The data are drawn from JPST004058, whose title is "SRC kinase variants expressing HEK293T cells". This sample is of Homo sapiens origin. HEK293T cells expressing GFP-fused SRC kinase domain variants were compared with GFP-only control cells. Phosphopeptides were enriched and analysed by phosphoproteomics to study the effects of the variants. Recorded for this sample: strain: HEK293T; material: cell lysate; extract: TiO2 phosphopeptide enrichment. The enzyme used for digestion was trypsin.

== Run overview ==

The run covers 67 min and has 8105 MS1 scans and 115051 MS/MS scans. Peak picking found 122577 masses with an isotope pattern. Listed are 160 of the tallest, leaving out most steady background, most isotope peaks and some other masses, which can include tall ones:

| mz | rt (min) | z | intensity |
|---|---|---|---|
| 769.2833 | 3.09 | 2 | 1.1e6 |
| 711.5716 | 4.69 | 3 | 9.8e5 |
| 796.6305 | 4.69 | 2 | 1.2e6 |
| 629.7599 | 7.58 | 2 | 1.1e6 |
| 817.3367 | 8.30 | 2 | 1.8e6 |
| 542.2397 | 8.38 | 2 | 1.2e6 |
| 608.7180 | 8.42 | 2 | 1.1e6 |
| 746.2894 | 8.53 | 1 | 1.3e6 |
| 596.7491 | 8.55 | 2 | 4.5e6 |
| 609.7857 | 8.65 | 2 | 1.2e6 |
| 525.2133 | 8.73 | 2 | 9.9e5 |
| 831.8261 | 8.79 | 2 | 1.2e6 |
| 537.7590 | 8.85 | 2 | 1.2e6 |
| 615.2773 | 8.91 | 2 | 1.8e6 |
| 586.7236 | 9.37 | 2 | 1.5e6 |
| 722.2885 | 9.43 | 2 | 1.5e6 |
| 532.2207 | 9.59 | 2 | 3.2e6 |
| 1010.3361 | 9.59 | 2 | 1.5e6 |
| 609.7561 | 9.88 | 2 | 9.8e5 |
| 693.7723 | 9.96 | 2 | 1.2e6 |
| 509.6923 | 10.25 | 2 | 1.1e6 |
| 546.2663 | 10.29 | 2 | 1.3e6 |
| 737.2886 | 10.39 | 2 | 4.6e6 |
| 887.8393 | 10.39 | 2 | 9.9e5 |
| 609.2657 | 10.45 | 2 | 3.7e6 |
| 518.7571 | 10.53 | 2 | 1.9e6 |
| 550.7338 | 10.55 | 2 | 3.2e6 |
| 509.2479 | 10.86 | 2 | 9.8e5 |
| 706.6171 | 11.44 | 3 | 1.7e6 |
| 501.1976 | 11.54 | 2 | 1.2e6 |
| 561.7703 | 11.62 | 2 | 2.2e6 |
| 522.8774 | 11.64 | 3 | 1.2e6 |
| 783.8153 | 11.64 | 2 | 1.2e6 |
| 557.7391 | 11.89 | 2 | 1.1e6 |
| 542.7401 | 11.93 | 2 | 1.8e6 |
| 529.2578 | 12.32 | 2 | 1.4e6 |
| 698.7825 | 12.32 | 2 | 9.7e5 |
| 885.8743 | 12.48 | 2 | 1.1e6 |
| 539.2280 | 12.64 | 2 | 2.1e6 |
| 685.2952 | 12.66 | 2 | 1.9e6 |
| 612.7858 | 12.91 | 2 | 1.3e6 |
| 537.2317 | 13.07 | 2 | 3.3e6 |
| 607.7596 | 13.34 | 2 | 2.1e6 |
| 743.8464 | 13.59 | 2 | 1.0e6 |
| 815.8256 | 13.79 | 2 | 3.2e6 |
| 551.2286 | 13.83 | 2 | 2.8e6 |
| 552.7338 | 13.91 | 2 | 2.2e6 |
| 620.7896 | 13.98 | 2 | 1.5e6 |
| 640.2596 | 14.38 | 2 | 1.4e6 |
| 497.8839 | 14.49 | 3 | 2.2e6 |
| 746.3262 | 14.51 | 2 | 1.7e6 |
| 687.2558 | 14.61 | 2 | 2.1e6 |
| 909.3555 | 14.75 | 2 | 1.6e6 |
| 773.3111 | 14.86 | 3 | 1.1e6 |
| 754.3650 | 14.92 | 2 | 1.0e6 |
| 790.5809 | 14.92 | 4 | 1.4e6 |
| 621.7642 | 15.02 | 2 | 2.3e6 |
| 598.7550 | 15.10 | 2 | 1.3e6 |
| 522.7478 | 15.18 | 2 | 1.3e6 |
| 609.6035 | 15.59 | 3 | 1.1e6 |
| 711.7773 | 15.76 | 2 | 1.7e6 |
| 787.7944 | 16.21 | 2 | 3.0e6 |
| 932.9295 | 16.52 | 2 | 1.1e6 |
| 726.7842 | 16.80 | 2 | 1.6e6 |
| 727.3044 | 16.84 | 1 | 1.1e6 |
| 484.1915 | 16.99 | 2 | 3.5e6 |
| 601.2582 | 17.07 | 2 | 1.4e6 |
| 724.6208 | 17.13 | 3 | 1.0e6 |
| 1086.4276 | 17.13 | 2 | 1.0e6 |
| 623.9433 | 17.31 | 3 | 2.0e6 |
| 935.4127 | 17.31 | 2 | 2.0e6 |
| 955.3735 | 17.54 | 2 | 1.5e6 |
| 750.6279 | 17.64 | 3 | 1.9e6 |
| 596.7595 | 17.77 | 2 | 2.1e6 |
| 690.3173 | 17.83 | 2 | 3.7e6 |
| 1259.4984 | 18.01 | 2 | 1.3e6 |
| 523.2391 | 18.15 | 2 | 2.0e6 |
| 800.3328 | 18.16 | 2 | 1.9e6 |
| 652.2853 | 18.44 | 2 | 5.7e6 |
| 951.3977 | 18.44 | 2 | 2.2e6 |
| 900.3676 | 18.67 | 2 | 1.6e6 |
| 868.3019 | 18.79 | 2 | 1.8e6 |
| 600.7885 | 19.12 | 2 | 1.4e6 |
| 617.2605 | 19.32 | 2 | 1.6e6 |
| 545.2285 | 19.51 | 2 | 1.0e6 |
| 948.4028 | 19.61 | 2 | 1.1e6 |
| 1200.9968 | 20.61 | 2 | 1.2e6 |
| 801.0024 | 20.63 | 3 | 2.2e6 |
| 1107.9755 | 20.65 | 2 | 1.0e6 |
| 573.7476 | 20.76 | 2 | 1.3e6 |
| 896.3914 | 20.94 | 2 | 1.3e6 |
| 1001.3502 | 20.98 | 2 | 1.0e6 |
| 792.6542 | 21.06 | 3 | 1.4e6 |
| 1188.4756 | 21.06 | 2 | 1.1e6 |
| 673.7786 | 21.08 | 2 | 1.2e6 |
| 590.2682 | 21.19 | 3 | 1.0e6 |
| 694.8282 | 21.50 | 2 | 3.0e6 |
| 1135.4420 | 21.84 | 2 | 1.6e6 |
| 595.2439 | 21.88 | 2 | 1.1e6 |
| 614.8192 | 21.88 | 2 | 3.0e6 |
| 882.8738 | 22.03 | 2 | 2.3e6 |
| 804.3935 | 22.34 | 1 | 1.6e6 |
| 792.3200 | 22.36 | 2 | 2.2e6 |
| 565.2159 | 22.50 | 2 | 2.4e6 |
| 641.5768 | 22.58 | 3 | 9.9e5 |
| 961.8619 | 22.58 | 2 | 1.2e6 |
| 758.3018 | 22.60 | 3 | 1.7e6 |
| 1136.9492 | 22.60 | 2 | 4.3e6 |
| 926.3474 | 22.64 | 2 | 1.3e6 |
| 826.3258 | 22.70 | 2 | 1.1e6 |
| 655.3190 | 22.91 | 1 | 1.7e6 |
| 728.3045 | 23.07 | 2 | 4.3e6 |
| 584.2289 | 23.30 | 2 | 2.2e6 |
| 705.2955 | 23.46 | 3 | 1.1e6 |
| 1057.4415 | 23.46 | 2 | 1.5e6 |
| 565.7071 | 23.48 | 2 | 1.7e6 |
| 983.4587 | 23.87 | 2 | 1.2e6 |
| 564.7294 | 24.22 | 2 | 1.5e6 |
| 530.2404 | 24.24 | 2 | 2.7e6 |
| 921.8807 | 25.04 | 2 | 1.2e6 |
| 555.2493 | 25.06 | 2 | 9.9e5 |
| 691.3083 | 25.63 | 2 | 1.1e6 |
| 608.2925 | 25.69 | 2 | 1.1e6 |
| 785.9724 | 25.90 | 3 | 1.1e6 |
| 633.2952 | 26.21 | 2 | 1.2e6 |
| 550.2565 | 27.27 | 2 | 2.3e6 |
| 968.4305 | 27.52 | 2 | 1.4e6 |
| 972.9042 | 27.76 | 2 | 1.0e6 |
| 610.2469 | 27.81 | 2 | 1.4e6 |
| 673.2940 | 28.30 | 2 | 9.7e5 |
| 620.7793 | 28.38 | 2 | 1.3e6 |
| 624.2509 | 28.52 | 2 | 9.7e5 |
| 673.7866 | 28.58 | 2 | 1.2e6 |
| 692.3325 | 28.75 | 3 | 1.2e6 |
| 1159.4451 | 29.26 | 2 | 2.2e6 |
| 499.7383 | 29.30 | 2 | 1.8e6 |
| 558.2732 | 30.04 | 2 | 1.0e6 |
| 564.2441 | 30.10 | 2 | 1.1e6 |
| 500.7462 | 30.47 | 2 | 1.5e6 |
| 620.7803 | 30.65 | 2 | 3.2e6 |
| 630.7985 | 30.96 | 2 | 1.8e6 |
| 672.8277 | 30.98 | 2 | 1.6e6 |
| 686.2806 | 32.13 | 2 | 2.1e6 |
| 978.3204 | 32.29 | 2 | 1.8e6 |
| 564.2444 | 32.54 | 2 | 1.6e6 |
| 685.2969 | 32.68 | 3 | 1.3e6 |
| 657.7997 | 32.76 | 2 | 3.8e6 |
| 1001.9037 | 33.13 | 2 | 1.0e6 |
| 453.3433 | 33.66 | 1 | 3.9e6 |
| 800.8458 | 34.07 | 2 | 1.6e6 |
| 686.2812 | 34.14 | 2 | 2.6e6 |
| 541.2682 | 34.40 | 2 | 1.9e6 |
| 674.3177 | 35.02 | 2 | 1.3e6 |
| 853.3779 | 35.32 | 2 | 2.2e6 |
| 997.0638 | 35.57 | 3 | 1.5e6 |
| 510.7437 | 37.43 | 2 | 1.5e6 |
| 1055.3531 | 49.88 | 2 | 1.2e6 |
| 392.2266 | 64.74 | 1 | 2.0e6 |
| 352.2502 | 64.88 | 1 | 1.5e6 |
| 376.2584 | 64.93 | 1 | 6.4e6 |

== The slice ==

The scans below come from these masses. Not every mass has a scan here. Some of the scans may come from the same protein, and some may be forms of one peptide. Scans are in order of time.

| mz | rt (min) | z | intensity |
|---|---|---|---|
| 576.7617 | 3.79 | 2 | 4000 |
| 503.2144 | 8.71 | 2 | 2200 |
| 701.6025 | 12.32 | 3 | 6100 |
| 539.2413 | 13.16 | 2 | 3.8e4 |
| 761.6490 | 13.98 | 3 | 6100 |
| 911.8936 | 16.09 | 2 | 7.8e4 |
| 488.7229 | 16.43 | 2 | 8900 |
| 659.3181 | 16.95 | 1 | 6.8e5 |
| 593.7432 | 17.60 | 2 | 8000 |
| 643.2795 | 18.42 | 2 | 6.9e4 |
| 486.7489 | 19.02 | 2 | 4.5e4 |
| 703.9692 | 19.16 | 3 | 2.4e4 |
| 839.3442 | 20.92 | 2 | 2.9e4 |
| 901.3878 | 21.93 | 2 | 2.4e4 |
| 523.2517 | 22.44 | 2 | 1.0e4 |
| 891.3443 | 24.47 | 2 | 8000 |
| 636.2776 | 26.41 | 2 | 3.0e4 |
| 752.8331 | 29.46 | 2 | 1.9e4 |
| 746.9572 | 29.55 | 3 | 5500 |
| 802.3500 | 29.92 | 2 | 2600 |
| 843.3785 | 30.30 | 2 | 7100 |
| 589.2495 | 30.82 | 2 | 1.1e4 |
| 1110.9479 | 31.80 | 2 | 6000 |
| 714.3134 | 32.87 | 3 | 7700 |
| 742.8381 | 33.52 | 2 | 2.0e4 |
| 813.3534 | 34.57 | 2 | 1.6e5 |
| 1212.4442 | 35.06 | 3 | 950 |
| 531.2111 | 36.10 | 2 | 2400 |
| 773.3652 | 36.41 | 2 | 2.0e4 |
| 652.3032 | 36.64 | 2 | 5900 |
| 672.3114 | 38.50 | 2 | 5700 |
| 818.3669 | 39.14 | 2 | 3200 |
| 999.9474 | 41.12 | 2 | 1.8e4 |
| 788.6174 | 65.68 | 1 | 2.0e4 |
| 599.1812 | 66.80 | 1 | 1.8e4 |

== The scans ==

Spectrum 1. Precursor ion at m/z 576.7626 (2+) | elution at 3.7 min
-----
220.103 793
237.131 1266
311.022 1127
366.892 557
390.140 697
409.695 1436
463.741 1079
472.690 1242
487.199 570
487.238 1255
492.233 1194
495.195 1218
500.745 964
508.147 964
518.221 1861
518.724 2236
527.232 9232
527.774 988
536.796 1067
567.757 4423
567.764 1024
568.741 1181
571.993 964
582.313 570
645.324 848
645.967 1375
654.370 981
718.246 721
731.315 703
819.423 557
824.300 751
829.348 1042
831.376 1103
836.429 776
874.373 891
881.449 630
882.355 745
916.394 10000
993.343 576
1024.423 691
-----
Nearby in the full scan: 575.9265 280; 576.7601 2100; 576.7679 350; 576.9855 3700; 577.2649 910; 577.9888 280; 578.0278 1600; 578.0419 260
Assigned peaks: 390.140 -> y2; 487.199 -> y3; 829.348 -> y6; 916.394 -> y7; 527.232 -> y8++; 237.131 -> b2; 518.221 -> y8-H2O++; 518.724 -> y8-NH3++; 495.195 -> b8-NH3++; 527.774 -> p-H3PO4++; 567.757 -> p-H2O++
Proposed sequence: VHSGERPY[Phospho]K, probable
From: Zinc finger protein 768 (ZNF768, Q9H5H4) (or a close relative)

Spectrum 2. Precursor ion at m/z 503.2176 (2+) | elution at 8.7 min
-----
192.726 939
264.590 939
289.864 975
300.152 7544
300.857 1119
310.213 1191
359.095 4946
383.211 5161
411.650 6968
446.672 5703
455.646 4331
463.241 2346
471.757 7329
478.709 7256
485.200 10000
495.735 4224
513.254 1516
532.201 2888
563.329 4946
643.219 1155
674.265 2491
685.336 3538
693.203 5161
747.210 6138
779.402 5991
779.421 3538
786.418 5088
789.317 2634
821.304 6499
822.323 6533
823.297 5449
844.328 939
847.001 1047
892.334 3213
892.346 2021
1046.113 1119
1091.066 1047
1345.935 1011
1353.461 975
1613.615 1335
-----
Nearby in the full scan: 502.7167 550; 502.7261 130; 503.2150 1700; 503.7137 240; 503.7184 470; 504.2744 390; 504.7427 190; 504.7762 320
Assigned peaks: 463.241 -> y3; 821.304 -> y5; 892.334 -> y6; 446.672 -> y6++; 300.152 -> b3
Proposed sequence: LADY[Phospho]C[Carbamidomethyl]RK, secure
From: DNA polymerase epsilon catalytic subunit A (POLE, Q07864)

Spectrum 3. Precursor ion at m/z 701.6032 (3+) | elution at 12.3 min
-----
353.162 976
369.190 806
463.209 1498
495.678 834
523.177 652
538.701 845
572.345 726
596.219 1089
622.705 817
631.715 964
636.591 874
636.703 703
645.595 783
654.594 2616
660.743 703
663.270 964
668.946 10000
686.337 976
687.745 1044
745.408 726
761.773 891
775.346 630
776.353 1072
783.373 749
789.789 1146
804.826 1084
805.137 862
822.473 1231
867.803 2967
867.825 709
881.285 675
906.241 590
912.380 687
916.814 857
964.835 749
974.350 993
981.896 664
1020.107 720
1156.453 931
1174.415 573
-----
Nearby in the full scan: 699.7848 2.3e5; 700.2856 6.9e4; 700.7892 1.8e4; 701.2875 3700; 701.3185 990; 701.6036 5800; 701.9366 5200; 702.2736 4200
Assigned peaks: 538.701 -> y7++; 596.219 -> y8++; 660.743 -> y9++; 761.773 -> y11++; 867.803 -> y13++; 369.190 -> b3; 912.380 -> b8; 1156.453 -> b10; 964.835 -> b15++; 1174.415 -> y8-NH3; 916.814 -> y14-NH3++; 668.946 -> p-H3PO4+++
Proposed sequence: RPDPDSDEDEDY[Phospho]ERER, probable
From: Splicing factor 45 (RBM17, Q96I25)

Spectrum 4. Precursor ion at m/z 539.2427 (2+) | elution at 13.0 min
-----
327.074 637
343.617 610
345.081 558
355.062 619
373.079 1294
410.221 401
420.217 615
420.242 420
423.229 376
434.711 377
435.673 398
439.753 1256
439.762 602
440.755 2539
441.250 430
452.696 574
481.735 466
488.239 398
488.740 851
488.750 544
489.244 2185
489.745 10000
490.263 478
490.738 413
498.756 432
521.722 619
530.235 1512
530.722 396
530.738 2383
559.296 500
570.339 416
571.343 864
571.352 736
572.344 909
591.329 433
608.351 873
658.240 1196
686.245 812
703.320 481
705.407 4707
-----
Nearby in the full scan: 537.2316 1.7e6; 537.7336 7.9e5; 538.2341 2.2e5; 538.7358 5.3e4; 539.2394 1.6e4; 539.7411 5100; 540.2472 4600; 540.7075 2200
Assigned peaks: 608.351 -> y5; 705.407 -> y6; 373.079 -> b2; 591.329 -> y5-NH3; 355.062 -> b2-H2O; 686.245 -> b5-H2O; 343.617 -> b5-H2O++; 345.081 -> a2; 530.235 -> p-H2O++; 530.722 -> p-NH3++; 559.296 -> PPHVQ internal
Proposed sequence: EY[Phospho]PPHVQK, probable
From: Sentrin-specific protease 6 (SENP6, Q9GZR1)

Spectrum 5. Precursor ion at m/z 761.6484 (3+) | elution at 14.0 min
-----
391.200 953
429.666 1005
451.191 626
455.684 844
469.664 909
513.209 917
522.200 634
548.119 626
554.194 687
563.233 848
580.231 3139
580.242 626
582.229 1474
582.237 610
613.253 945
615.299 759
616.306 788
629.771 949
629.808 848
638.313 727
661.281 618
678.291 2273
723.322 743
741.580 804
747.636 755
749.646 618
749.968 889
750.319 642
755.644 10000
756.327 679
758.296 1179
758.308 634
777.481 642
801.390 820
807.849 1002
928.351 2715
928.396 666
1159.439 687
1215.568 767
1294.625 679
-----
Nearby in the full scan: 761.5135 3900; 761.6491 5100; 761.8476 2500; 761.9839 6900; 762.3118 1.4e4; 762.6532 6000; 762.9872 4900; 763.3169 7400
Assigned peaks: 1159.439 -> y9; 580.231 -> y9++; 629.771 -> y10++; 678.291 -> y11++; 758.308 -> y12++; 807.849 -> y13++; 582.229 -> b6; 928.351 -> b9; 513.209 -> b10++; 750.319 -> b8-H2O; 455.684 -> b9-H2O++; 755.644 -> p-H2O+++
Proposed sequence: ESGHGNSVC[Carbamidomethyl]PVTSNY[Phospho]HSSQR, probable
From: Sentrin-specific protease 2 (SENP2, Q9HC62)

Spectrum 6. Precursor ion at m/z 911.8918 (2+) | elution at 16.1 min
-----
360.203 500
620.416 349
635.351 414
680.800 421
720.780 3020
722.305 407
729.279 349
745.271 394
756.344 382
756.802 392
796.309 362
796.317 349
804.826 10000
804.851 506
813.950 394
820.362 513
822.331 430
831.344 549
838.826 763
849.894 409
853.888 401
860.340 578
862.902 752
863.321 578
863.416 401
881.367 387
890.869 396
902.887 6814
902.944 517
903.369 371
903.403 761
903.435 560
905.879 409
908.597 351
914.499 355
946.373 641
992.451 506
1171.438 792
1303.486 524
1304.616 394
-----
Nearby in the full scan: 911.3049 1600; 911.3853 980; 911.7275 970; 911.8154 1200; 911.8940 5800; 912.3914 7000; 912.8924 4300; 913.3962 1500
Assigned peaks: 360.203 -> y3; 831.344 -> y6; 946.373 -> y7; 1303.486 -> y10; 720.780 -> y11++; 804.826 -> y13++; 992.451 -> b9; 1171.438 -> y9-NH3; 796.309 -> y13-NH3++; 862.902 -> p-H3PO4++; 902.887 -> p-H2O++; 903.369 -> p-NH3++
Proposed sequence: ITPAHDQNDY[Phospho]EVGQR, probable
From: Valine--tRNA ligase (VARS1, P26640)

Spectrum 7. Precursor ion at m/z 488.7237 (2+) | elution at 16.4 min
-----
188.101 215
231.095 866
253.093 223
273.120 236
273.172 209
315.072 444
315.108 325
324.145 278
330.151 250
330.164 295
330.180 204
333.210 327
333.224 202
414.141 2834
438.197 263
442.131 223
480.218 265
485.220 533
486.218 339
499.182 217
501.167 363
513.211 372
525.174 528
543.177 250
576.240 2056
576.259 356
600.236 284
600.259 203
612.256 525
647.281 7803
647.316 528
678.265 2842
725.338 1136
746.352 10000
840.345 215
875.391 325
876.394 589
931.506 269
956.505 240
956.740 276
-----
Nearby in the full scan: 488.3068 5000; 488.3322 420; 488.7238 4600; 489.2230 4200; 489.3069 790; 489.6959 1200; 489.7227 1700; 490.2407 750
Assigned peaks: 333.210 -> y3; 576.240 -> y4; 647.281 -> y5; 324.145 -> y5++; 746.352 -> y6; 875.391 -> y7; 438.197 -> y7++; 231.095 -> b2; 330.164 -> b3; 480.218 -> p-NH3++; 315.072 -> AY[Phospho] internal; 414.141 -> VAY[Phospho] internal; 513.211 -> VAY[Phospho]V internal
Proposed sequence: TEVAY[Phospho]VSK, secure
From: Polyribonucleotide 5'-hydroxyl-kinase Clp1 (CLP1, Q92989)

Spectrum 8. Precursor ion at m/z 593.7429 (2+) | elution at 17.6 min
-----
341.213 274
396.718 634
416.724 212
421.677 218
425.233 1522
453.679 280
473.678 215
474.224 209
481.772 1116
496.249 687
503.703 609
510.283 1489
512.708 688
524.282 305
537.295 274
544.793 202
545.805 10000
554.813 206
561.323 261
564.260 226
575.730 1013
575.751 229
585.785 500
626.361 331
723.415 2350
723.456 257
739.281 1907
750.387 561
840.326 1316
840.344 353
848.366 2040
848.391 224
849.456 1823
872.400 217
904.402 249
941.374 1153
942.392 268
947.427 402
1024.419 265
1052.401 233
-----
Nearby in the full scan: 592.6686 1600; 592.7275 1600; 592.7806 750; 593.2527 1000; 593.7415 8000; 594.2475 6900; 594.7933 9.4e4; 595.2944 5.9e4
Assigned peaks: 496.249 -> y4; 739.281 -> y5; 840.326 -> y6; 941.374 -> y7; 1024.419 -> y8-H2O; 512.708 -> y8-H2O++
Proposed sequence: GSTTTY[Phospho]SSFR, probable
From: Transcription factor TFIIIB component B'' homolog (BDP1, A6H8Y1)

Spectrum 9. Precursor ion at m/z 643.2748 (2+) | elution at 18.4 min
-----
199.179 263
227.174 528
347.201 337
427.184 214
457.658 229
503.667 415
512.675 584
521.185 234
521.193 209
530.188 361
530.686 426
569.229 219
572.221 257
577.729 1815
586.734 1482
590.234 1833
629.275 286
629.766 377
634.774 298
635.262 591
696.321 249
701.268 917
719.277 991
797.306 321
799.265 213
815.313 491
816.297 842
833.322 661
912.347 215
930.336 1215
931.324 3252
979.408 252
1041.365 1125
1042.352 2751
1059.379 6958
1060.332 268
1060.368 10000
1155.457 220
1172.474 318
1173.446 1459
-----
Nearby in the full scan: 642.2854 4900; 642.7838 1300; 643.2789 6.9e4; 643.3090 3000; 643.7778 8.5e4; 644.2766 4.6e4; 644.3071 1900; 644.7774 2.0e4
Assigned peaks: 815.313 -> y6; 930.336 -> y7; 1059.379 -> y8; 530.188 -> y8++; 1172.474 -> y9; 586.734 -> y9++; 227.174 -> b2; 797.306 -> y6-H2O; 1041.365 -> y8-H2O; 1042.352 -> y8-NH3; 521.193 -> y8-H2O++; 577.729 -> y9-H2O++; 696.321 -> b6-NH3; 199.179 -> a2; 634.774 -> p-NH3++; 530.686 -> y8++ isotope
Proposed sequence: IIEDQNQS[Phospho]KM, uncertain
From: Thyroid receptor-interacting protein 11 (TRIP11, Q15643), if the peptide is right

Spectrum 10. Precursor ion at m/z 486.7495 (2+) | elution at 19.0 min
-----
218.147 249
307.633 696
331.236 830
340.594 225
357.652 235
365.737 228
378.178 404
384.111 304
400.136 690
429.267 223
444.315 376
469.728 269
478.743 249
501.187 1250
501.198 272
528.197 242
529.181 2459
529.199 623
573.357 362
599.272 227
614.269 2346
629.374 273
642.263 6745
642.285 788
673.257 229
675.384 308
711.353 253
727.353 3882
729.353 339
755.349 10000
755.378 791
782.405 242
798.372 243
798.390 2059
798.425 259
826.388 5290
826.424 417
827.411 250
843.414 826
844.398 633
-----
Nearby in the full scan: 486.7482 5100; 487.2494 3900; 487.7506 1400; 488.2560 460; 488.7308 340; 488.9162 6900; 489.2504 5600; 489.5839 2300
Assigned peaks: 218.147 -> y2; 331.236 -> y3; 444.315 -> y4; 573.357 -> y5; 400.136 -> b2; 529.181 -> b3; 642.263 -> b4; 755.349 -> b5; 378.178 -> b5++; 826.388 -> b6; 501.187 -> a3; 614.269 -> a4; 727.353 -> a5; 798.390 -> a6
Proposed sequence: Y[Phospho]RELLAK, secure
From: Calpastatin (CAST, P20810)

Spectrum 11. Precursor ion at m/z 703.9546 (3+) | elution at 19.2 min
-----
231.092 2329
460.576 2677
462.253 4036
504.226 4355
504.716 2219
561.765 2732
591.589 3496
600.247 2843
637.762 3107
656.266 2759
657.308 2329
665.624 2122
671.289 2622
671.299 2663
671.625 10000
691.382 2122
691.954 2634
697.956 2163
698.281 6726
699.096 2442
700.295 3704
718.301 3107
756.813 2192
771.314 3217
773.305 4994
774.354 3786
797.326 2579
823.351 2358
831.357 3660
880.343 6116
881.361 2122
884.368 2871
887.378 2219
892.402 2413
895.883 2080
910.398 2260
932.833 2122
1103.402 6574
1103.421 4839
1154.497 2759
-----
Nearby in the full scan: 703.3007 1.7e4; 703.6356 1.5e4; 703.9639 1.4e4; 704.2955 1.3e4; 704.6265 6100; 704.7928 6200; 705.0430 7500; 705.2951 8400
Assigned peaks: 462.253 -> y4; 1103.421 -> y9; 656.266 -> y17+++; 600.247 -> b5; 771.314 -> b7; 504.226 -> b9++; 932.833 -> b16++; 718.301 -> b13-H3PO4++; 671.289 -> p-H3PO4+++; 697.956 -> p-H2O+++; 698.281 -> p-NH3+++
Proposed sequence: [Acetyl]-TTSHMNGHVTEES[Phospho]DSEVK, probable
From: Protein PALS1 (PALS1, Q8N3R9)

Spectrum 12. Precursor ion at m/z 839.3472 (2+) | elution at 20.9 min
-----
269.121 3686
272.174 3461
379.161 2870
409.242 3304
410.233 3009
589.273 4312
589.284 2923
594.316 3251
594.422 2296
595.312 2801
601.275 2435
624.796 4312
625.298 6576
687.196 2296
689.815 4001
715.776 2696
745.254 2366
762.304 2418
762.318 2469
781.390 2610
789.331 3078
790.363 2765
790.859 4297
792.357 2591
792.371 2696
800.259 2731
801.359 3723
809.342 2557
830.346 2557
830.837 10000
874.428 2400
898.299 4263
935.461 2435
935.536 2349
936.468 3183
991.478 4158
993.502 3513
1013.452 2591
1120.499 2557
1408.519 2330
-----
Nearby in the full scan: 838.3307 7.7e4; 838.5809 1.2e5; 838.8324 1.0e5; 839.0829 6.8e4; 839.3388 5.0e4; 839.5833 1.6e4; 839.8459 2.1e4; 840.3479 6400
Assigned peaks: 272.174 -> y2; 594.316 -> y6; 991.478 -> y10; 589.284 -> y12++; 624.796 -> y13++; 687.196 -> b6; 898.299 -> b9; 790.363 -> p-H3PO4++; 830.346 -> p-H2O++; 830.837 -> p-NH3++; 625.298 -> y13++ isotope; 790.859 -> p-H3PO4++ isotope
Proposed sequence: Y[Phospho]GEAGEGPGWGGAHPR, probable
From: Valine--tRNA ligase (VARS1, P26640)

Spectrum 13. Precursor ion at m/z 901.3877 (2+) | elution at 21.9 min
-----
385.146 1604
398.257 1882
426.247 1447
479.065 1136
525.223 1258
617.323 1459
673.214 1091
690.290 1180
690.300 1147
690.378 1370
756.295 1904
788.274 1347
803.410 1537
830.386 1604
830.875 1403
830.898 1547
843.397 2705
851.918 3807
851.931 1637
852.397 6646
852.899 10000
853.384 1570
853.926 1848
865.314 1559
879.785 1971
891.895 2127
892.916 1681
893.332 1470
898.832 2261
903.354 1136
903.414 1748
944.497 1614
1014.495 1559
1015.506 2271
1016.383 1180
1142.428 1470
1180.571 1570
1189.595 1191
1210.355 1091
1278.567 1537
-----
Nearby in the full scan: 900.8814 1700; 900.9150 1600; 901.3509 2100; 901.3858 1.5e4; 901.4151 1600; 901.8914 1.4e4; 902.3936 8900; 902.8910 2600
Assigned peaks: 1014.495 -> y8; 1278.567 -> y10; 788.274 -> b6; 1142.428 -> b9; 1180.571 -> y10-H3PO4; 426.247 -> b4-H3PO4; 690.300 -> b6-H3PO4; 852.397 -> p-H3PO4++; 852.899 -> p-H3PO4++ isotope
Proposed sequence: RTS[Phospho]VPS[Phospho]PEQPQPYR, outside chance / RT[Phospho]SVPS[Phospho]PEQPQPYR, outside chance
The peaks do not settle the modification site.
From: DENN domain-containing protein 1A (DENND1A, Q8TEH3), if the peptide is right

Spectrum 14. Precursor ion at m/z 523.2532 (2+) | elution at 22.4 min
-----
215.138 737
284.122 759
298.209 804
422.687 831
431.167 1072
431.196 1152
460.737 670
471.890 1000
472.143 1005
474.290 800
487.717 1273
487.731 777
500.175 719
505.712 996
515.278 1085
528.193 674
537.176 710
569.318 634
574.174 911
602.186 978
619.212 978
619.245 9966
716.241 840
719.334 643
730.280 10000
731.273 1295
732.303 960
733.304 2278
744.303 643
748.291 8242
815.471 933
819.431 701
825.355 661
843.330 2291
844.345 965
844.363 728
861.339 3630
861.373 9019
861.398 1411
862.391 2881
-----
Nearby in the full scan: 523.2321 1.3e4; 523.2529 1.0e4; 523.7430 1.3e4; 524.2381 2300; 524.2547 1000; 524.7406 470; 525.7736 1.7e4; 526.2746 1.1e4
Assigned peaks: 619.245 -> y4; 748.291 -> y5; 861.373 -> y6; 431.196 -> y6++; 487.731 -> y7++; 298.209 -> b3; 730.280 -> y5-H2O; 731.273 -> y5-NH3; 844.345 -> y6-NH3; 602.186 -> ETY[Phospho]Q internal
Proposed sequence: ALIETY[Phospho]QK, probable
From: Outer kinetochore KNL1 complex subunit KNL1 (KNL1, Q8NG31)

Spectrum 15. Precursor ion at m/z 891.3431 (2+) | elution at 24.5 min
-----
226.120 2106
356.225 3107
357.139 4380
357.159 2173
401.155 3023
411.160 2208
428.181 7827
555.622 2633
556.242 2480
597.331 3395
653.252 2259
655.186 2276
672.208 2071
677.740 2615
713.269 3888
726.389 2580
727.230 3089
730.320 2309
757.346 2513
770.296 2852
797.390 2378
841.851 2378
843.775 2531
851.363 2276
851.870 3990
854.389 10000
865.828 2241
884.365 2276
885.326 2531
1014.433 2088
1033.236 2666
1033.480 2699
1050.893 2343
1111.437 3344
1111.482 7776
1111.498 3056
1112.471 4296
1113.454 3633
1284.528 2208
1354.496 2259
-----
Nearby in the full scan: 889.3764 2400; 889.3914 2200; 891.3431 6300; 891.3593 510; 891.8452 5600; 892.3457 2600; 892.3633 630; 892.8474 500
Assigned peaks: 757.346 -> y6; 854.389 -> y7; 1014.433 -> y8; 1111.482 -> y9; 556.242 -> y9++; 1354.496 -> y10; 713.269 -> y11++; 357.139 -> b3; 428.181 -> b4
Proposed sequence: [Acetyl]-ANEAY[Phospho]PC[Carbamidomethyl]PC[Carbamidomethyl]DIGHR, probable
From: Carboxymethylenebutenolidase homolog (CMBL, Q96DG6)

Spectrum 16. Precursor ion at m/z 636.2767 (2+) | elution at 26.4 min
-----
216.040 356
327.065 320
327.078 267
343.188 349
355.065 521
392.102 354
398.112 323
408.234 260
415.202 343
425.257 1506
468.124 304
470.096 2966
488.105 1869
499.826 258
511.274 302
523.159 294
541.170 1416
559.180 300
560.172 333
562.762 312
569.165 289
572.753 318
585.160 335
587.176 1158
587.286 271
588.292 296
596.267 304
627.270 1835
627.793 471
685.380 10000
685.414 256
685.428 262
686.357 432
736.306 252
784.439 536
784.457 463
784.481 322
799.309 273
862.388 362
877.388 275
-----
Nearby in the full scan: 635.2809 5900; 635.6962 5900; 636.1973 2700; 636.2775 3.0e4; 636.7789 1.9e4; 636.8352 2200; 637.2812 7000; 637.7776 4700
Assigned peaks: 425.257 -> y3; 685.380 -> y5; 343.188 -> y5++; 784.439 -> y6; 488.105 -> b3; 587.176 -> b4; 408.234 -> y3-NH3; 355.065 -> b2-H2O; 470.096 -> b3-H2O; 569.165 -> b4-H2O; 559.180 -> a4; 587.286 -> p-H3PO4++; 627.270 -> p-H2O++; 216.040 -> Y(ph) immonium
Proposed sequence: EY[Phospho]DVPYHIR, probable
From: DNA polymerase epsilon catalytic subunit A (POLE, Q07864)

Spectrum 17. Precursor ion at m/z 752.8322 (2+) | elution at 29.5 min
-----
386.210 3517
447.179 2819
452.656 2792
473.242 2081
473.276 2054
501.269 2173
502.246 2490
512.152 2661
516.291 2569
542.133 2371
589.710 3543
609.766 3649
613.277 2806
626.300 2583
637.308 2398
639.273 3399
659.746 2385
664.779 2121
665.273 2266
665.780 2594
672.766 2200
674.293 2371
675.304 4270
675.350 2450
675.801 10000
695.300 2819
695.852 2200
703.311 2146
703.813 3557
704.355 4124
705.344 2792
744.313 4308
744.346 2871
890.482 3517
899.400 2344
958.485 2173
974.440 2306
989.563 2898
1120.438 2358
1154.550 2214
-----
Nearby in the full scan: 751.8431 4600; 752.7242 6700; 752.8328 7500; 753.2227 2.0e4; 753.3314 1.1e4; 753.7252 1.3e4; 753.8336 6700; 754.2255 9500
Assigned peaks: none
Proposed sequence: none found

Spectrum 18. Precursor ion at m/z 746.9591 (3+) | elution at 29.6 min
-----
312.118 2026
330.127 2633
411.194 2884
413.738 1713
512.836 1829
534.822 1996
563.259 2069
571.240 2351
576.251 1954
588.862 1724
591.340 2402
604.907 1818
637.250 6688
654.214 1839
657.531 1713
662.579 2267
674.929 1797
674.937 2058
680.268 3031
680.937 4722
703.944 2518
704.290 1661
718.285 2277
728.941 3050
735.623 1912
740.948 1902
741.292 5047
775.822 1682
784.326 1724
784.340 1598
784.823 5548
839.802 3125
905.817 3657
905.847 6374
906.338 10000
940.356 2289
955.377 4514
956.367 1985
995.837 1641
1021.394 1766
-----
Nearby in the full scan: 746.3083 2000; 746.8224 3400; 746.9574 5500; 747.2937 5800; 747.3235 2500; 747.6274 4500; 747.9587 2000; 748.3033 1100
Assigned peaks: 563.259 -> y4; 784.326 -> y13++; 905.847 -> y14++; 955.377 -> y15++; 637.250 -> y15+++; 680.268 -> y16+++; 703.944 -> y17+++; 330.127 -> b3; 312.118 -> b3-H2O; 654.214 -> b5-H2O; 741.292 -> p-NH3+++
Proposed sequence: EAEVY[Phospho]DSSQSHESFSDWR, uncertain
From: A-kinase anchor protein 9 (AKAP9, Q99996), if the peptide is right

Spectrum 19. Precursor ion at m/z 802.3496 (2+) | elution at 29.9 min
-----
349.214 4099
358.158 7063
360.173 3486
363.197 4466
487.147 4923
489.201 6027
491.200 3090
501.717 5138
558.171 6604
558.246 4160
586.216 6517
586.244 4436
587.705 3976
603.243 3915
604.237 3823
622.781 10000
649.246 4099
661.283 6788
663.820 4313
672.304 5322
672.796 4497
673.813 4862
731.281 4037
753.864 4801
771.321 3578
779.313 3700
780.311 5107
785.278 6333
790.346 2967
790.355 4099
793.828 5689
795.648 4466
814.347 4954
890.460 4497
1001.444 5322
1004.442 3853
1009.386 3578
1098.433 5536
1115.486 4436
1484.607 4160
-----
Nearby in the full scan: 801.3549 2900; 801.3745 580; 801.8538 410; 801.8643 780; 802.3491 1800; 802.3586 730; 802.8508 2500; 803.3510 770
Assigned peaks: 363.197 -> y3; 790.346 -> y6; 1001.444 -> y8; 1115.486 -> y9; 558.246 -> y9++; 672.304 -> y11++; 489.201 -> b4; 603.243 -> b5; 814.347 -> b7; 586.216 -> b5-NH3; 793.828 -> p-NH3++; 358.158 -> EVE internal
Proposed sequence: MEVENPNY[Phospho]ALTSR, secure
From: Protein ITPRID2 (ITPRID2, P28290)

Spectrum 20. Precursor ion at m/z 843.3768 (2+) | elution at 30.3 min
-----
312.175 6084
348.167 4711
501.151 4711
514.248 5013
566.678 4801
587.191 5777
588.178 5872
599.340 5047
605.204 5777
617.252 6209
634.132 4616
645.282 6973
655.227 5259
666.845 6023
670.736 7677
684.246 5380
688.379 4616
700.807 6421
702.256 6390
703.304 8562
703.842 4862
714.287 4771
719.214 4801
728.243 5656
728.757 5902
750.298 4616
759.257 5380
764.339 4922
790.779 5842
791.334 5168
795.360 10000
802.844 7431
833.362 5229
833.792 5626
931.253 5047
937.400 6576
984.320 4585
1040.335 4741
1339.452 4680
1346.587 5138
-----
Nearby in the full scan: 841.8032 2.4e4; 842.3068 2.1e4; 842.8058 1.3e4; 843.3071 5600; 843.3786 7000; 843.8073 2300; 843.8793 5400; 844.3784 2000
Assigned peaks: 688.379 -> y6; 764.339 -> y12++; 599.340 -> y5-H2O; 791.334 -> y13-NH3++
Proposed sequence: SAQHY[Phospho]TETALDEIK, outside chance / S[Phospho]AQHYTETALDEIK, outside chance / SAQHYT[Phospho]ETALDEIK, outside chance
The peaks do not settle the modification site.
From: SRSF protein kinase 2 (SRPK2, P78362), if the peptide is right

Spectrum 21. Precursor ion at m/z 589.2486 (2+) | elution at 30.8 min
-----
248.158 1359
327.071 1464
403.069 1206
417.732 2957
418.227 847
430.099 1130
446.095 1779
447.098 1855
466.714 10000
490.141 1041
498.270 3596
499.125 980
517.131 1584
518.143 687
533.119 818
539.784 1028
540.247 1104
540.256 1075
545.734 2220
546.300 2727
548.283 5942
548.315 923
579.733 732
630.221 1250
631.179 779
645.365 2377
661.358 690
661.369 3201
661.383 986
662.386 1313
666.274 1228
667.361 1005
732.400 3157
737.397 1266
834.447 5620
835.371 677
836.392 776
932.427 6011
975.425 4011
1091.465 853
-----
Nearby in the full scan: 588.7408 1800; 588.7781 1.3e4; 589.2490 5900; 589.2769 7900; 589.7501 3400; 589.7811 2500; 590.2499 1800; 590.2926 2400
Assigned peaks: 248.158 -> y2; 548.283 -> y4; 661.369 -> y5; 732.400 -> y6; 975.425 -> y7; 545.734 -> y8++; 446.095 -> b3; 517.131 -> b4; 630.221 -> b5; 499.125 -> b4-H2O; 540.256 -> p-H3PO4++; 430.099 -> DY[Phospho]A internal
Proposed sequence: SDY[Phospho]AIWNTK, secure
From: Fanconi anemia group B protein (FANCB, Q8NB91)

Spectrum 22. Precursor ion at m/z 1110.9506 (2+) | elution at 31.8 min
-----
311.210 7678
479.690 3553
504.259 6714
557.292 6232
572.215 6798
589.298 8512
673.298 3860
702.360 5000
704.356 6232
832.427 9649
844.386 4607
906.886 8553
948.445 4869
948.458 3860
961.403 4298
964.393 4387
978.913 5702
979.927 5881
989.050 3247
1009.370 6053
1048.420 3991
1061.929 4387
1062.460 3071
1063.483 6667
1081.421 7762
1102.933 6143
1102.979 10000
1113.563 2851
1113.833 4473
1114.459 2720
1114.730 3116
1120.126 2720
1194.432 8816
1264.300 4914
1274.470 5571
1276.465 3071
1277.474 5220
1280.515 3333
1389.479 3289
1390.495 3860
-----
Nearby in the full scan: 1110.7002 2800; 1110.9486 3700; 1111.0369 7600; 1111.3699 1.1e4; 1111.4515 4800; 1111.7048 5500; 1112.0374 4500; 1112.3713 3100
Assigned peaks: 589.298 -> y5; 1274.470 -> y9; 1389.479 -> y10; 557.292 -> b5; 704.356 -> b6; 832.427 -> b7
Proposed sequence: KAEDLFQDAY[Phospho]Y[Phospho]QSPETR, favoured / KAEDLFQDAY[Phospho]YQS[Phospho]PETR, outside chance
The peaks do not settle the modification site.
From: Probable bifunctional dTTP/UTP pyrophosphatase/methyltransferase protein (ASMTL, O95671)

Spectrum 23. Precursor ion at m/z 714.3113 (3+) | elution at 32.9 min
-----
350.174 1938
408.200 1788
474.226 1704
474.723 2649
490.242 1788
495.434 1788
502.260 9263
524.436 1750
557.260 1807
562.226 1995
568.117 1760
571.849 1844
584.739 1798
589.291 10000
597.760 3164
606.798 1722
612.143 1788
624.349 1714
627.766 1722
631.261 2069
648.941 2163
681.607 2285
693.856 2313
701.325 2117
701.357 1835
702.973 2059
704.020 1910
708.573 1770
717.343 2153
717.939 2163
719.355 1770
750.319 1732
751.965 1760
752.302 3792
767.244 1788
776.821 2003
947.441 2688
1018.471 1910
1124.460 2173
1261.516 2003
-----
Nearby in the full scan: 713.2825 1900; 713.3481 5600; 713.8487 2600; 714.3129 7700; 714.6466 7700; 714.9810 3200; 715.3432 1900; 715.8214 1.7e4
Assigned peaks: 502.260 -> y4; 589.291 -> y5; 717.343 -> y6; 562.226 -> y8++; 947.441 -> b8; 474.226 -> b8++; 1018.471 -> b9; 1261.516 -> b10; 631.261 -> b10++; 776.821 -> b12++; 350.174 -> y6-H2O++; 408.200 -> b7-NH3++
Proposed sequence: KAEDLFQDAY[Phospho]YQSPETR, favoured / KAEDLFQDAYY[Phospho]QSPETR, outside chance
The peaks do not settle the modification site.
From: Probable bifunctional dTTP/UTP pyrophosphatase/methyltransferase protein (ASMTL, O95671)

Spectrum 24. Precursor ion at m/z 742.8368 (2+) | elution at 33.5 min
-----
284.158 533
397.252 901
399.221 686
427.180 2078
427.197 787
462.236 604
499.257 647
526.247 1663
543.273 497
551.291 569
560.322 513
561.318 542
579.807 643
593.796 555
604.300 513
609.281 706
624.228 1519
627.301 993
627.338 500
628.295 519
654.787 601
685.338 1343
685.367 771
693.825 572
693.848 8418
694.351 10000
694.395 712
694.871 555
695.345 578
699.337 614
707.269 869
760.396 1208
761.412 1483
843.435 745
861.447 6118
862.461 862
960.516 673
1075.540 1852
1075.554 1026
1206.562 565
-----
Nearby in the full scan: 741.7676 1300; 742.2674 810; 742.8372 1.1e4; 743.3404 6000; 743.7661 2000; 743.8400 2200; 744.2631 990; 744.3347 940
Assigned peaks: 397.252 -> y3; 560.322 -> y4; 760.396 -> y6; 861.447 -> y7; 960.516 -> y8; 1075.540 -> y9; 624.228 -> b5; 843.435 -> y7-H2O; 593.796 -> y10-H2O++; 427.180 -> b4-H3PO4; 526.247 -> b5-H3PO4; 627.301 -> b6-H3PO4; 707.269 -> b6-H2O; 693.848 -> p-H3PO4++; 694.351 -> p-H3PO4++ isotope
Proposed sequence: S[Phospho]LEDVTAEYIHK, secure
From: Ankycorbin (RAI14, Q9P0K7)

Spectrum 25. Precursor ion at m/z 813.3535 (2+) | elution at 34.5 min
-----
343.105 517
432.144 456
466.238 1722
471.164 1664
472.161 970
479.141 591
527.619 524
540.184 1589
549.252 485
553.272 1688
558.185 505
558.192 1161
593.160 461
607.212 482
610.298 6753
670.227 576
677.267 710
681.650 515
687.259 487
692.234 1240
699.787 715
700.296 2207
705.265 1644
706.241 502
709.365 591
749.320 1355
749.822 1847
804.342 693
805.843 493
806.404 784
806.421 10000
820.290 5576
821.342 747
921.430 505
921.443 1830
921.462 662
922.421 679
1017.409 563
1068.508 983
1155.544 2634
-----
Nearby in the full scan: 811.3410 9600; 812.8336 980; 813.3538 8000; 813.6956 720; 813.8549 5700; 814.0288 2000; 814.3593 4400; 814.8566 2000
Assigned peaks: 466.238 -> y3; 553.272 -> y4; 610.298 -> y5; 709.365 -> y6; 806.421 -> y7; 921.443 -> y8; 1068.508 -> y9; 1155.544 -> y10; 699.787 -> y11++; 749.320 -> y12++; 471.164 -> b4; 558.192 -> b5; 705.265 -> b6; 820.290 -> b7; 540.184 -> b5-H2O; 687.259 -> b6-H2O; 677.267 -> a6; 804.342 -> p-H2O++; 343.105 -> VY[Phospho] internal; 593.160 -> Y[Phospho]SFD internal; 749.822 -> y12++ isotope
Proposed sequence: GAVY[Phospho]SFDPVGSYQR, secure
From: Proteasome subunit beta type-1 (PSMB1, P20618)

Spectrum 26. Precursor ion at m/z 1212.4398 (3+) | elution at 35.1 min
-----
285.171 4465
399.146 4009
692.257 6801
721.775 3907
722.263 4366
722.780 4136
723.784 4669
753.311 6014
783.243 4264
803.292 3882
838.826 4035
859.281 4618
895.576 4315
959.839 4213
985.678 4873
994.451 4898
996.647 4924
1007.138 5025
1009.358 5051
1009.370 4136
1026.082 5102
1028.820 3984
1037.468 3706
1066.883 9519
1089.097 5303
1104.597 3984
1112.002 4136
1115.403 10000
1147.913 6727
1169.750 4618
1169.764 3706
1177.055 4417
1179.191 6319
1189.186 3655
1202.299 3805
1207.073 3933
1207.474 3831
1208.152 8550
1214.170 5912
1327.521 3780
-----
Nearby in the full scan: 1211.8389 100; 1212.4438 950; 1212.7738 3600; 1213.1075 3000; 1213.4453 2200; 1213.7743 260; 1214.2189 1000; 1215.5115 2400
Assigned peaks: 721.775 -> y12++; 803.292 -> y13++; 838.826 -> y14++; 1147.913 -> y18++
Proposed sequence: [Acetyl]-SYPADDYESEAAY[Phospho]DPYAYPSDY[Phospho]DMHTGDPK, outside chance / [Acetyl]-SYPADDYESEAAYDPYAY[Phospho]PSDY[Phospho]DMHTGDPK, outside chance / [Acetyl]-SYPADDYESEAAYDPY[Phospho]AYPSDY[Phospho]DMHTGDPK, outside chance
The peaks do not settle the modification site.
From: Eukaryotic translation initiation factor 3 subunit L (EIF3L, Q9Y262), if the peptide is right

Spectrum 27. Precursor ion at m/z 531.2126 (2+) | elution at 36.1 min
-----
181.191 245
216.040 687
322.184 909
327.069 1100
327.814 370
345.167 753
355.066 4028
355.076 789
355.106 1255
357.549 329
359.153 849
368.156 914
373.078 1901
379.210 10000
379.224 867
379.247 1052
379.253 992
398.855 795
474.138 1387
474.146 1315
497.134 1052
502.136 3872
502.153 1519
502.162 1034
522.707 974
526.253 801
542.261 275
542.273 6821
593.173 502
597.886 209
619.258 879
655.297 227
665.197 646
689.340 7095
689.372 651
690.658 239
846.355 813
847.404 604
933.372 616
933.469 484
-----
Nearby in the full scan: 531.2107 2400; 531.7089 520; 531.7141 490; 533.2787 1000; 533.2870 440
Assigned peaks: 322.184 -> y2; 379.210 -> y3; 542.273 -> y4; 689.340 -> y5; 373.078 -> b2; 355.066 -> b2-H2O; 502.136 -> b3-H2O; 665.197 -> b4-H2O
Proposed sequence: EY[Phospho]FYGFR, secure
From: Polyribonucleotide 5'-hydroxyl-kinase Clp1 (CLP1, Q92989)

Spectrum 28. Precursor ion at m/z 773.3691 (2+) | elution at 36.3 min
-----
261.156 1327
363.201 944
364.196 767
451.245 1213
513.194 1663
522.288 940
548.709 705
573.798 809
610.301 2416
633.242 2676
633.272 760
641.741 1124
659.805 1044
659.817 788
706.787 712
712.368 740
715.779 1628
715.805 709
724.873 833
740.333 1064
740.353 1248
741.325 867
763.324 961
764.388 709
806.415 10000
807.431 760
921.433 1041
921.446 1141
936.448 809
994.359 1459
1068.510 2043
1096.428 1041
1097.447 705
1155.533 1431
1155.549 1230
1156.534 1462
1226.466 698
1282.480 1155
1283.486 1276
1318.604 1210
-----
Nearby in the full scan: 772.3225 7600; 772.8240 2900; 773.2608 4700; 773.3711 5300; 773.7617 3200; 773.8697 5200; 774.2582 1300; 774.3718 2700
Against scan 25, this peptide measures about 79.97 Da lighter. Recurring here: scan 25's y5, y7, y8, y9 and y10. Shifted by that mass, divided by the ion's charge: scan 25's b7 to 740.333, y11++ to 659.805.
Assigned peaks: 610.301 -> y5; 806.415 -> y7; 921.446 -> y8; 1068.510 -> y9; 1155.549 -> y10; 1318.604 -> y11; 659.805 -> y11++; 740.333 -> b7; 936.448 -> b9
Proposed sequence: GAVYSFDPVGSYQR, probable
From: Proteasome subunit beta type-1 (PSMB1, P20618)

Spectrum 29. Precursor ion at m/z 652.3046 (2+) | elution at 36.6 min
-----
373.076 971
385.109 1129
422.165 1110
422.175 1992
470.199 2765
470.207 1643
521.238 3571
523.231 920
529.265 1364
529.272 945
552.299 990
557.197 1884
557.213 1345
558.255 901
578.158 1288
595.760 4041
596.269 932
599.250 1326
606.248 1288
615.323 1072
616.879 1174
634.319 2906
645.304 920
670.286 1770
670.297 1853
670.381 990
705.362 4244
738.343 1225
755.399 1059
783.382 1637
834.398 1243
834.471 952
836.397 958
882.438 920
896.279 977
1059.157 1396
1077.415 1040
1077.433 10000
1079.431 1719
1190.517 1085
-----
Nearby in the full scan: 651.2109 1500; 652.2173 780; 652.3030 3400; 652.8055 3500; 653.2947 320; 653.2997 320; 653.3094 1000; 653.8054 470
Assigned peaks: 422.165 -> y3; 521.238 -> y4; 634.319 -> y5; 705.362 -> y6; 834.398 -> y7; 1077.433 -> y8; 1190.517 -> y9; 595.760 -> y9++; 470.207 -> b3; 599.250 -> b4; 670.286 -> b5; 783.382 -> b6; 882.438 -> b7; 557.197 -> LY[Phospho]EA internal
Proposed sequence: LLY[Phospho]EALVDC[Carbamidomethyl]K, secure
From: Eukaryotic translation initiation factor 3 subunit M (EIF3M, Q7L2H7)

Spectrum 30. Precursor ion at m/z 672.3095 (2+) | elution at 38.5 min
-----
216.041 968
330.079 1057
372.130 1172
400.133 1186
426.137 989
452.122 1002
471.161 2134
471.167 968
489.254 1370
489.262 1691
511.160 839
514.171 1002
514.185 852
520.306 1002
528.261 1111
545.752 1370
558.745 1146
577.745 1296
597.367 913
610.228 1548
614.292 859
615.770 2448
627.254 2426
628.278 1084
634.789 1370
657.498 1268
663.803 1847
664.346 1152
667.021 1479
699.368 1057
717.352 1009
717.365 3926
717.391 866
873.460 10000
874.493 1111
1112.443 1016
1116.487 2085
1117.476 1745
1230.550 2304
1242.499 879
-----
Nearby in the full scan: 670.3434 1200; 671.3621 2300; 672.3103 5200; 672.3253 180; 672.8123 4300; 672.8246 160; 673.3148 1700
Assigned peaks: 489.254 -> y3; 717.365 -> y5; 873.460 -> y7; 1116.487 -> y8; 558.745 -> y8++; 1230.550 -> y9; 615.770 -> y9++; 471.167 -> b3; 627.254 -> b5; 699.368 -> y5-H2O; 511.160 -> b4-NH3; 610.228 -> b5-NH3; 663.803 -> p-NH3++; 514.171 -> NY[Phospho]GV internal; 216.041 -> Y(ph) immonium
Proposed sequence: INY[Phospho]GVLDWQR, secure
From: DNA polymerase epsilon catalytic subunit A (POLE, Q07864)

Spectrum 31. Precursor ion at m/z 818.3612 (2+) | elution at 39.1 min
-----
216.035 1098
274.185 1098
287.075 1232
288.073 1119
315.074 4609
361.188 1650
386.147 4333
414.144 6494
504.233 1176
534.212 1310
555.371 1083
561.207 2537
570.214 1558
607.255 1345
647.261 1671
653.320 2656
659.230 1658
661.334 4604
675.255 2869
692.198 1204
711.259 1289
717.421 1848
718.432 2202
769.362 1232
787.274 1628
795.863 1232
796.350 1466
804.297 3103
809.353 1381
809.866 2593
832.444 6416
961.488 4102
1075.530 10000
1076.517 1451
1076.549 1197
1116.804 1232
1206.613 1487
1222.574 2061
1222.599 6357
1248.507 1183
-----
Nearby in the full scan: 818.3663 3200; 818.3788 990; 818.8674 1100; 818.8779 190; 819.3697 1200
Assigned peaks: 717.421 -> y7; 832.444 -> y8; 961.488 -> y9; 1075.530 -> y10; 1222.599 -> y11; 661.334 -> y12++; 315.074 -> b2; 414.144 -> b3; 561.207 -> b4; 675.255 -> b5; 804.297 -> b6; 787.274 -> b6-NH3; 287.075 -> a2; 386.147 -> a3; 647.261 -> a5; 809.866 -> p-NH3++; 361.188 -> VFN internal
Proposed sequence: Y[Phospho]AVFNEDGSLAELK, probable
From: DNA polymerase epsilon catalytic subunit A (POLE, Q07864)

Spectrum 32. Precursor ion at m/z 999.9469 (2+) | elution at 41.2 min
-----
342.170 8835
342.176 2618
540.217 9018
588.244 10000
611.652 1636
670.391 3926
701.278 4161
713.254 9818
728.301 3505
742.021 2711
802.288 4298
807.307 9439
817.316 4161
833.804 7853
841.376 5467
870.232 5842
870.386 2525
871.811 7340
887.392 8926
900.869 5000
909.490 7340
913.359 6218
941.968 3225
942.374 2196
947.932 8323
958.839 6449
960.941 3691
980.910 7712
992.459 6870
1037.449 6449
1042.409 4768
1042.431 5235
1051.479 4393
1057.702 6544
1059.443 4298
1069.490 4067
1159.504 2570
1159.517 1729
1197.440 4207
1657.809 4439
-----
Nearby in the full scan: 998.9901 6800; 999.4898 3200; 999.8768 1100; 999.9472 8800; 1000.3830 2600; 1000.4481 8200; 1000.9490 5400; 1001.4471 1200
Assigned peaks: 540.217 -> y4; 728.301 -> y6; 841.376 -> y7; 1069.490 -> y9; 342.176 -> b3; 588.244 -> b5; 817.316 -> b7; 1059.443 -> b9; 1051.479 -> y9-H2O; 913.359 -> b8-NH3; 1042.409 -> b9-NH3
Proposed sequence: NINMDNDLEVLTSS[Phospho]PTR, favoured / NINMDNDLEVLTSSPT[Phospho]R, outside chance / NINMDNDLEVLTS[Phospho]SPTR, outside chance
The peaks do not settle the modification site.
From: Ubiquitin carboxyl-terminal hydrolase 16 (USP16, Q9Y5T5)

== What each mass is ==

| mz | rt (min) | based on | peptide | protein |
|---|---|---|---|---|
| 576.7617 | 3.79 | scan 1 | VHSGERPY[Phospho]K | ZNF768 (or a close relative) |
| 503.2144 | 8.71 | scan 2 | LADY[Phospho]C[Carbamidomethyl]RK | POLE |
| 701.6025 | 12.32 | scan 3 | RPDPDSDEDEDY[Phospho]ERER | RBM17 |
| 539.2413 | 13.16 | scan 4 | EY[Phospho]PPHVQK | SENP6 |
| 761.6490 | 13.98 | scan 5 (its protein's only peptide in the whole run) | ESGHGNSVC[Carbamidomethyl]PVTSNY[Phospho]HSSQR | SENP2 (rests on one peptide) |
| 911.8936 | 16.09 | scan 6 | ITPAHDQNDY[Phospho]EVGQR | VARS1 |
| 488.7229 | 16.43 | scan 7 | TEVAY[Phospho]VSK | CLP1 |
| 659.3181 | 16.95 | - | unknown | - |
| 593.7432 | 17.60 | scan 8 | GSTTTY[Phospho]SSFR | BDP1 |
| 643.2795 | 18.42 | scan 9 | IIEDQNQS[Phospho]KM (uncertain) | TRIP11, if the peptide is right |
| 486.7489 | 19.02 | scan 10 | Y[Phospho]RELLAK | CAST |
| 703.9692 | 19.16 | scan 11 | [Acetyl]-TTSHMNGHVTEES[Phospho]DSEVK | PALS1 |
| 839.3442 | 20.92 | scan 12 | Y[Phospho]GEAGEGPGWGGAHPR | VARS1 |
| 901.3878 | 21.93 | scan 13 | RTS[Phospho]VPS[Phospho]PEQPQPYR (only a guess) | DENND1A, if the peptide is right |
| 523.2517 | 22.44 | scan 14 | ALIETY[Phospho]QK | KNL1 |
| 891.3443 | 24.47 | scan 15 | [Acetyl]-ANEAY[Phospho]PC[Carbamidomethyl]PC[Carbamidomethyl]DIGHR | CMBL |
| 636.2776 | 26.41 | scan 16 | EY[Phospho]DVPYHIR | POLE |
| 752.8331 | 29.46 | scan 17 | unknown | - |
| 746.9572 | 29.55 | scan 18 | EAEVY[Phospho]DSSQSHESFSDWR (uncertain) | AKAP9, if the peptide is right |
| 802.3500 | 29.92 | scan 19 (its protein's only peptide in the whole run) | MEVENPNY[Phospho]ALTSR | ITPRID2 (rests on one peptide) |
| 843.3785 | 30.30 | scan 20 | SAQHY[Phospho]TETALDEIK (only a guess) | SRPK2, if the peptide is right |
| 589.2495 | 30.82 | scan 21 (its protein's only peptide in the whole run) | SDY[Phospho]AIWNTK | FANCB (rests on one peptide) |
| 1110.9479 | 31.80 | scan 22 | KAEDLFQDAY[Phospho]Y[Phospho]QSPETR (site uncertain) | ASMTL |
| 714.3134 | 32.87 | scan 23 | KAEDLFQDAY[Phospho]YQSPETR (site uncertain) | ASMTL |
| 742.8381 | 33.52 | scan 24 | S[Phospho]LEDVTAEYIHK | RAI14 |
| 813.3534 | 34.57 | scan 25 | GAVY[Phospho]SFDPVGSYQR | PSMB1 |
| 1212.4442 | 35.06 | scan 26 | [Acetyl]-SYPADDYESEAAY[Phospho]DPYAYPSDY[Phospho]DMHTGDPK (only a guess) | EIF3L, if the peptide is right |
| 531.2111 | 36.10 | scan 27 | EY[Phospho]FYGFR | CLP1 |
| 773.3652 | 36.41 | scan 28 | GAVYSFDPVGSYQR | PSMB1 |
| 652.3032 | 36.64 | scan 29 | LLY[Phospho]EALVDC[Carbamidomethyl]K | EIF3M |
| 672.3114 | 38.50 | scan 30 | INY[Phospho]GVLDWQR | POLE |
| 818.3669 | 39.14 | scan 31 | Y[Phospho]AVFNEDGSLAELK | POLE |
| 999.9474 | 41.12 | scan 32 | NINMDNDLEVLTSS[Phospho]PTR (site uncertain) | USP16 |
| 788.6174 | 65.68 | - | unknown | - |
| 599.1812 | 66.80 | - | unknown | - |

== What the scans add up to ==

- Scans 2, 16, 30 and 31: 4 peptides of DNA polymerase epsilon catalytic subunit A (POLE, Q07864). These scans cover residues 223-231, 723-729, 956-969 and 1617-1626 of its 2286 residues.
- Scans 6 and 12: 2 peptides of Valine--tRNA ligase (VARS1, P26640). These scans cover residues 24-39 and 592-606 of its 1264 residues.
- Scans 7 and 27: 2 peptides of Polyribonucleotide 5'-hydroxyl-kinase Clp1 (CLP1, Q92989). These scans cover residues 79-86 and 303-309 of its 425 residues.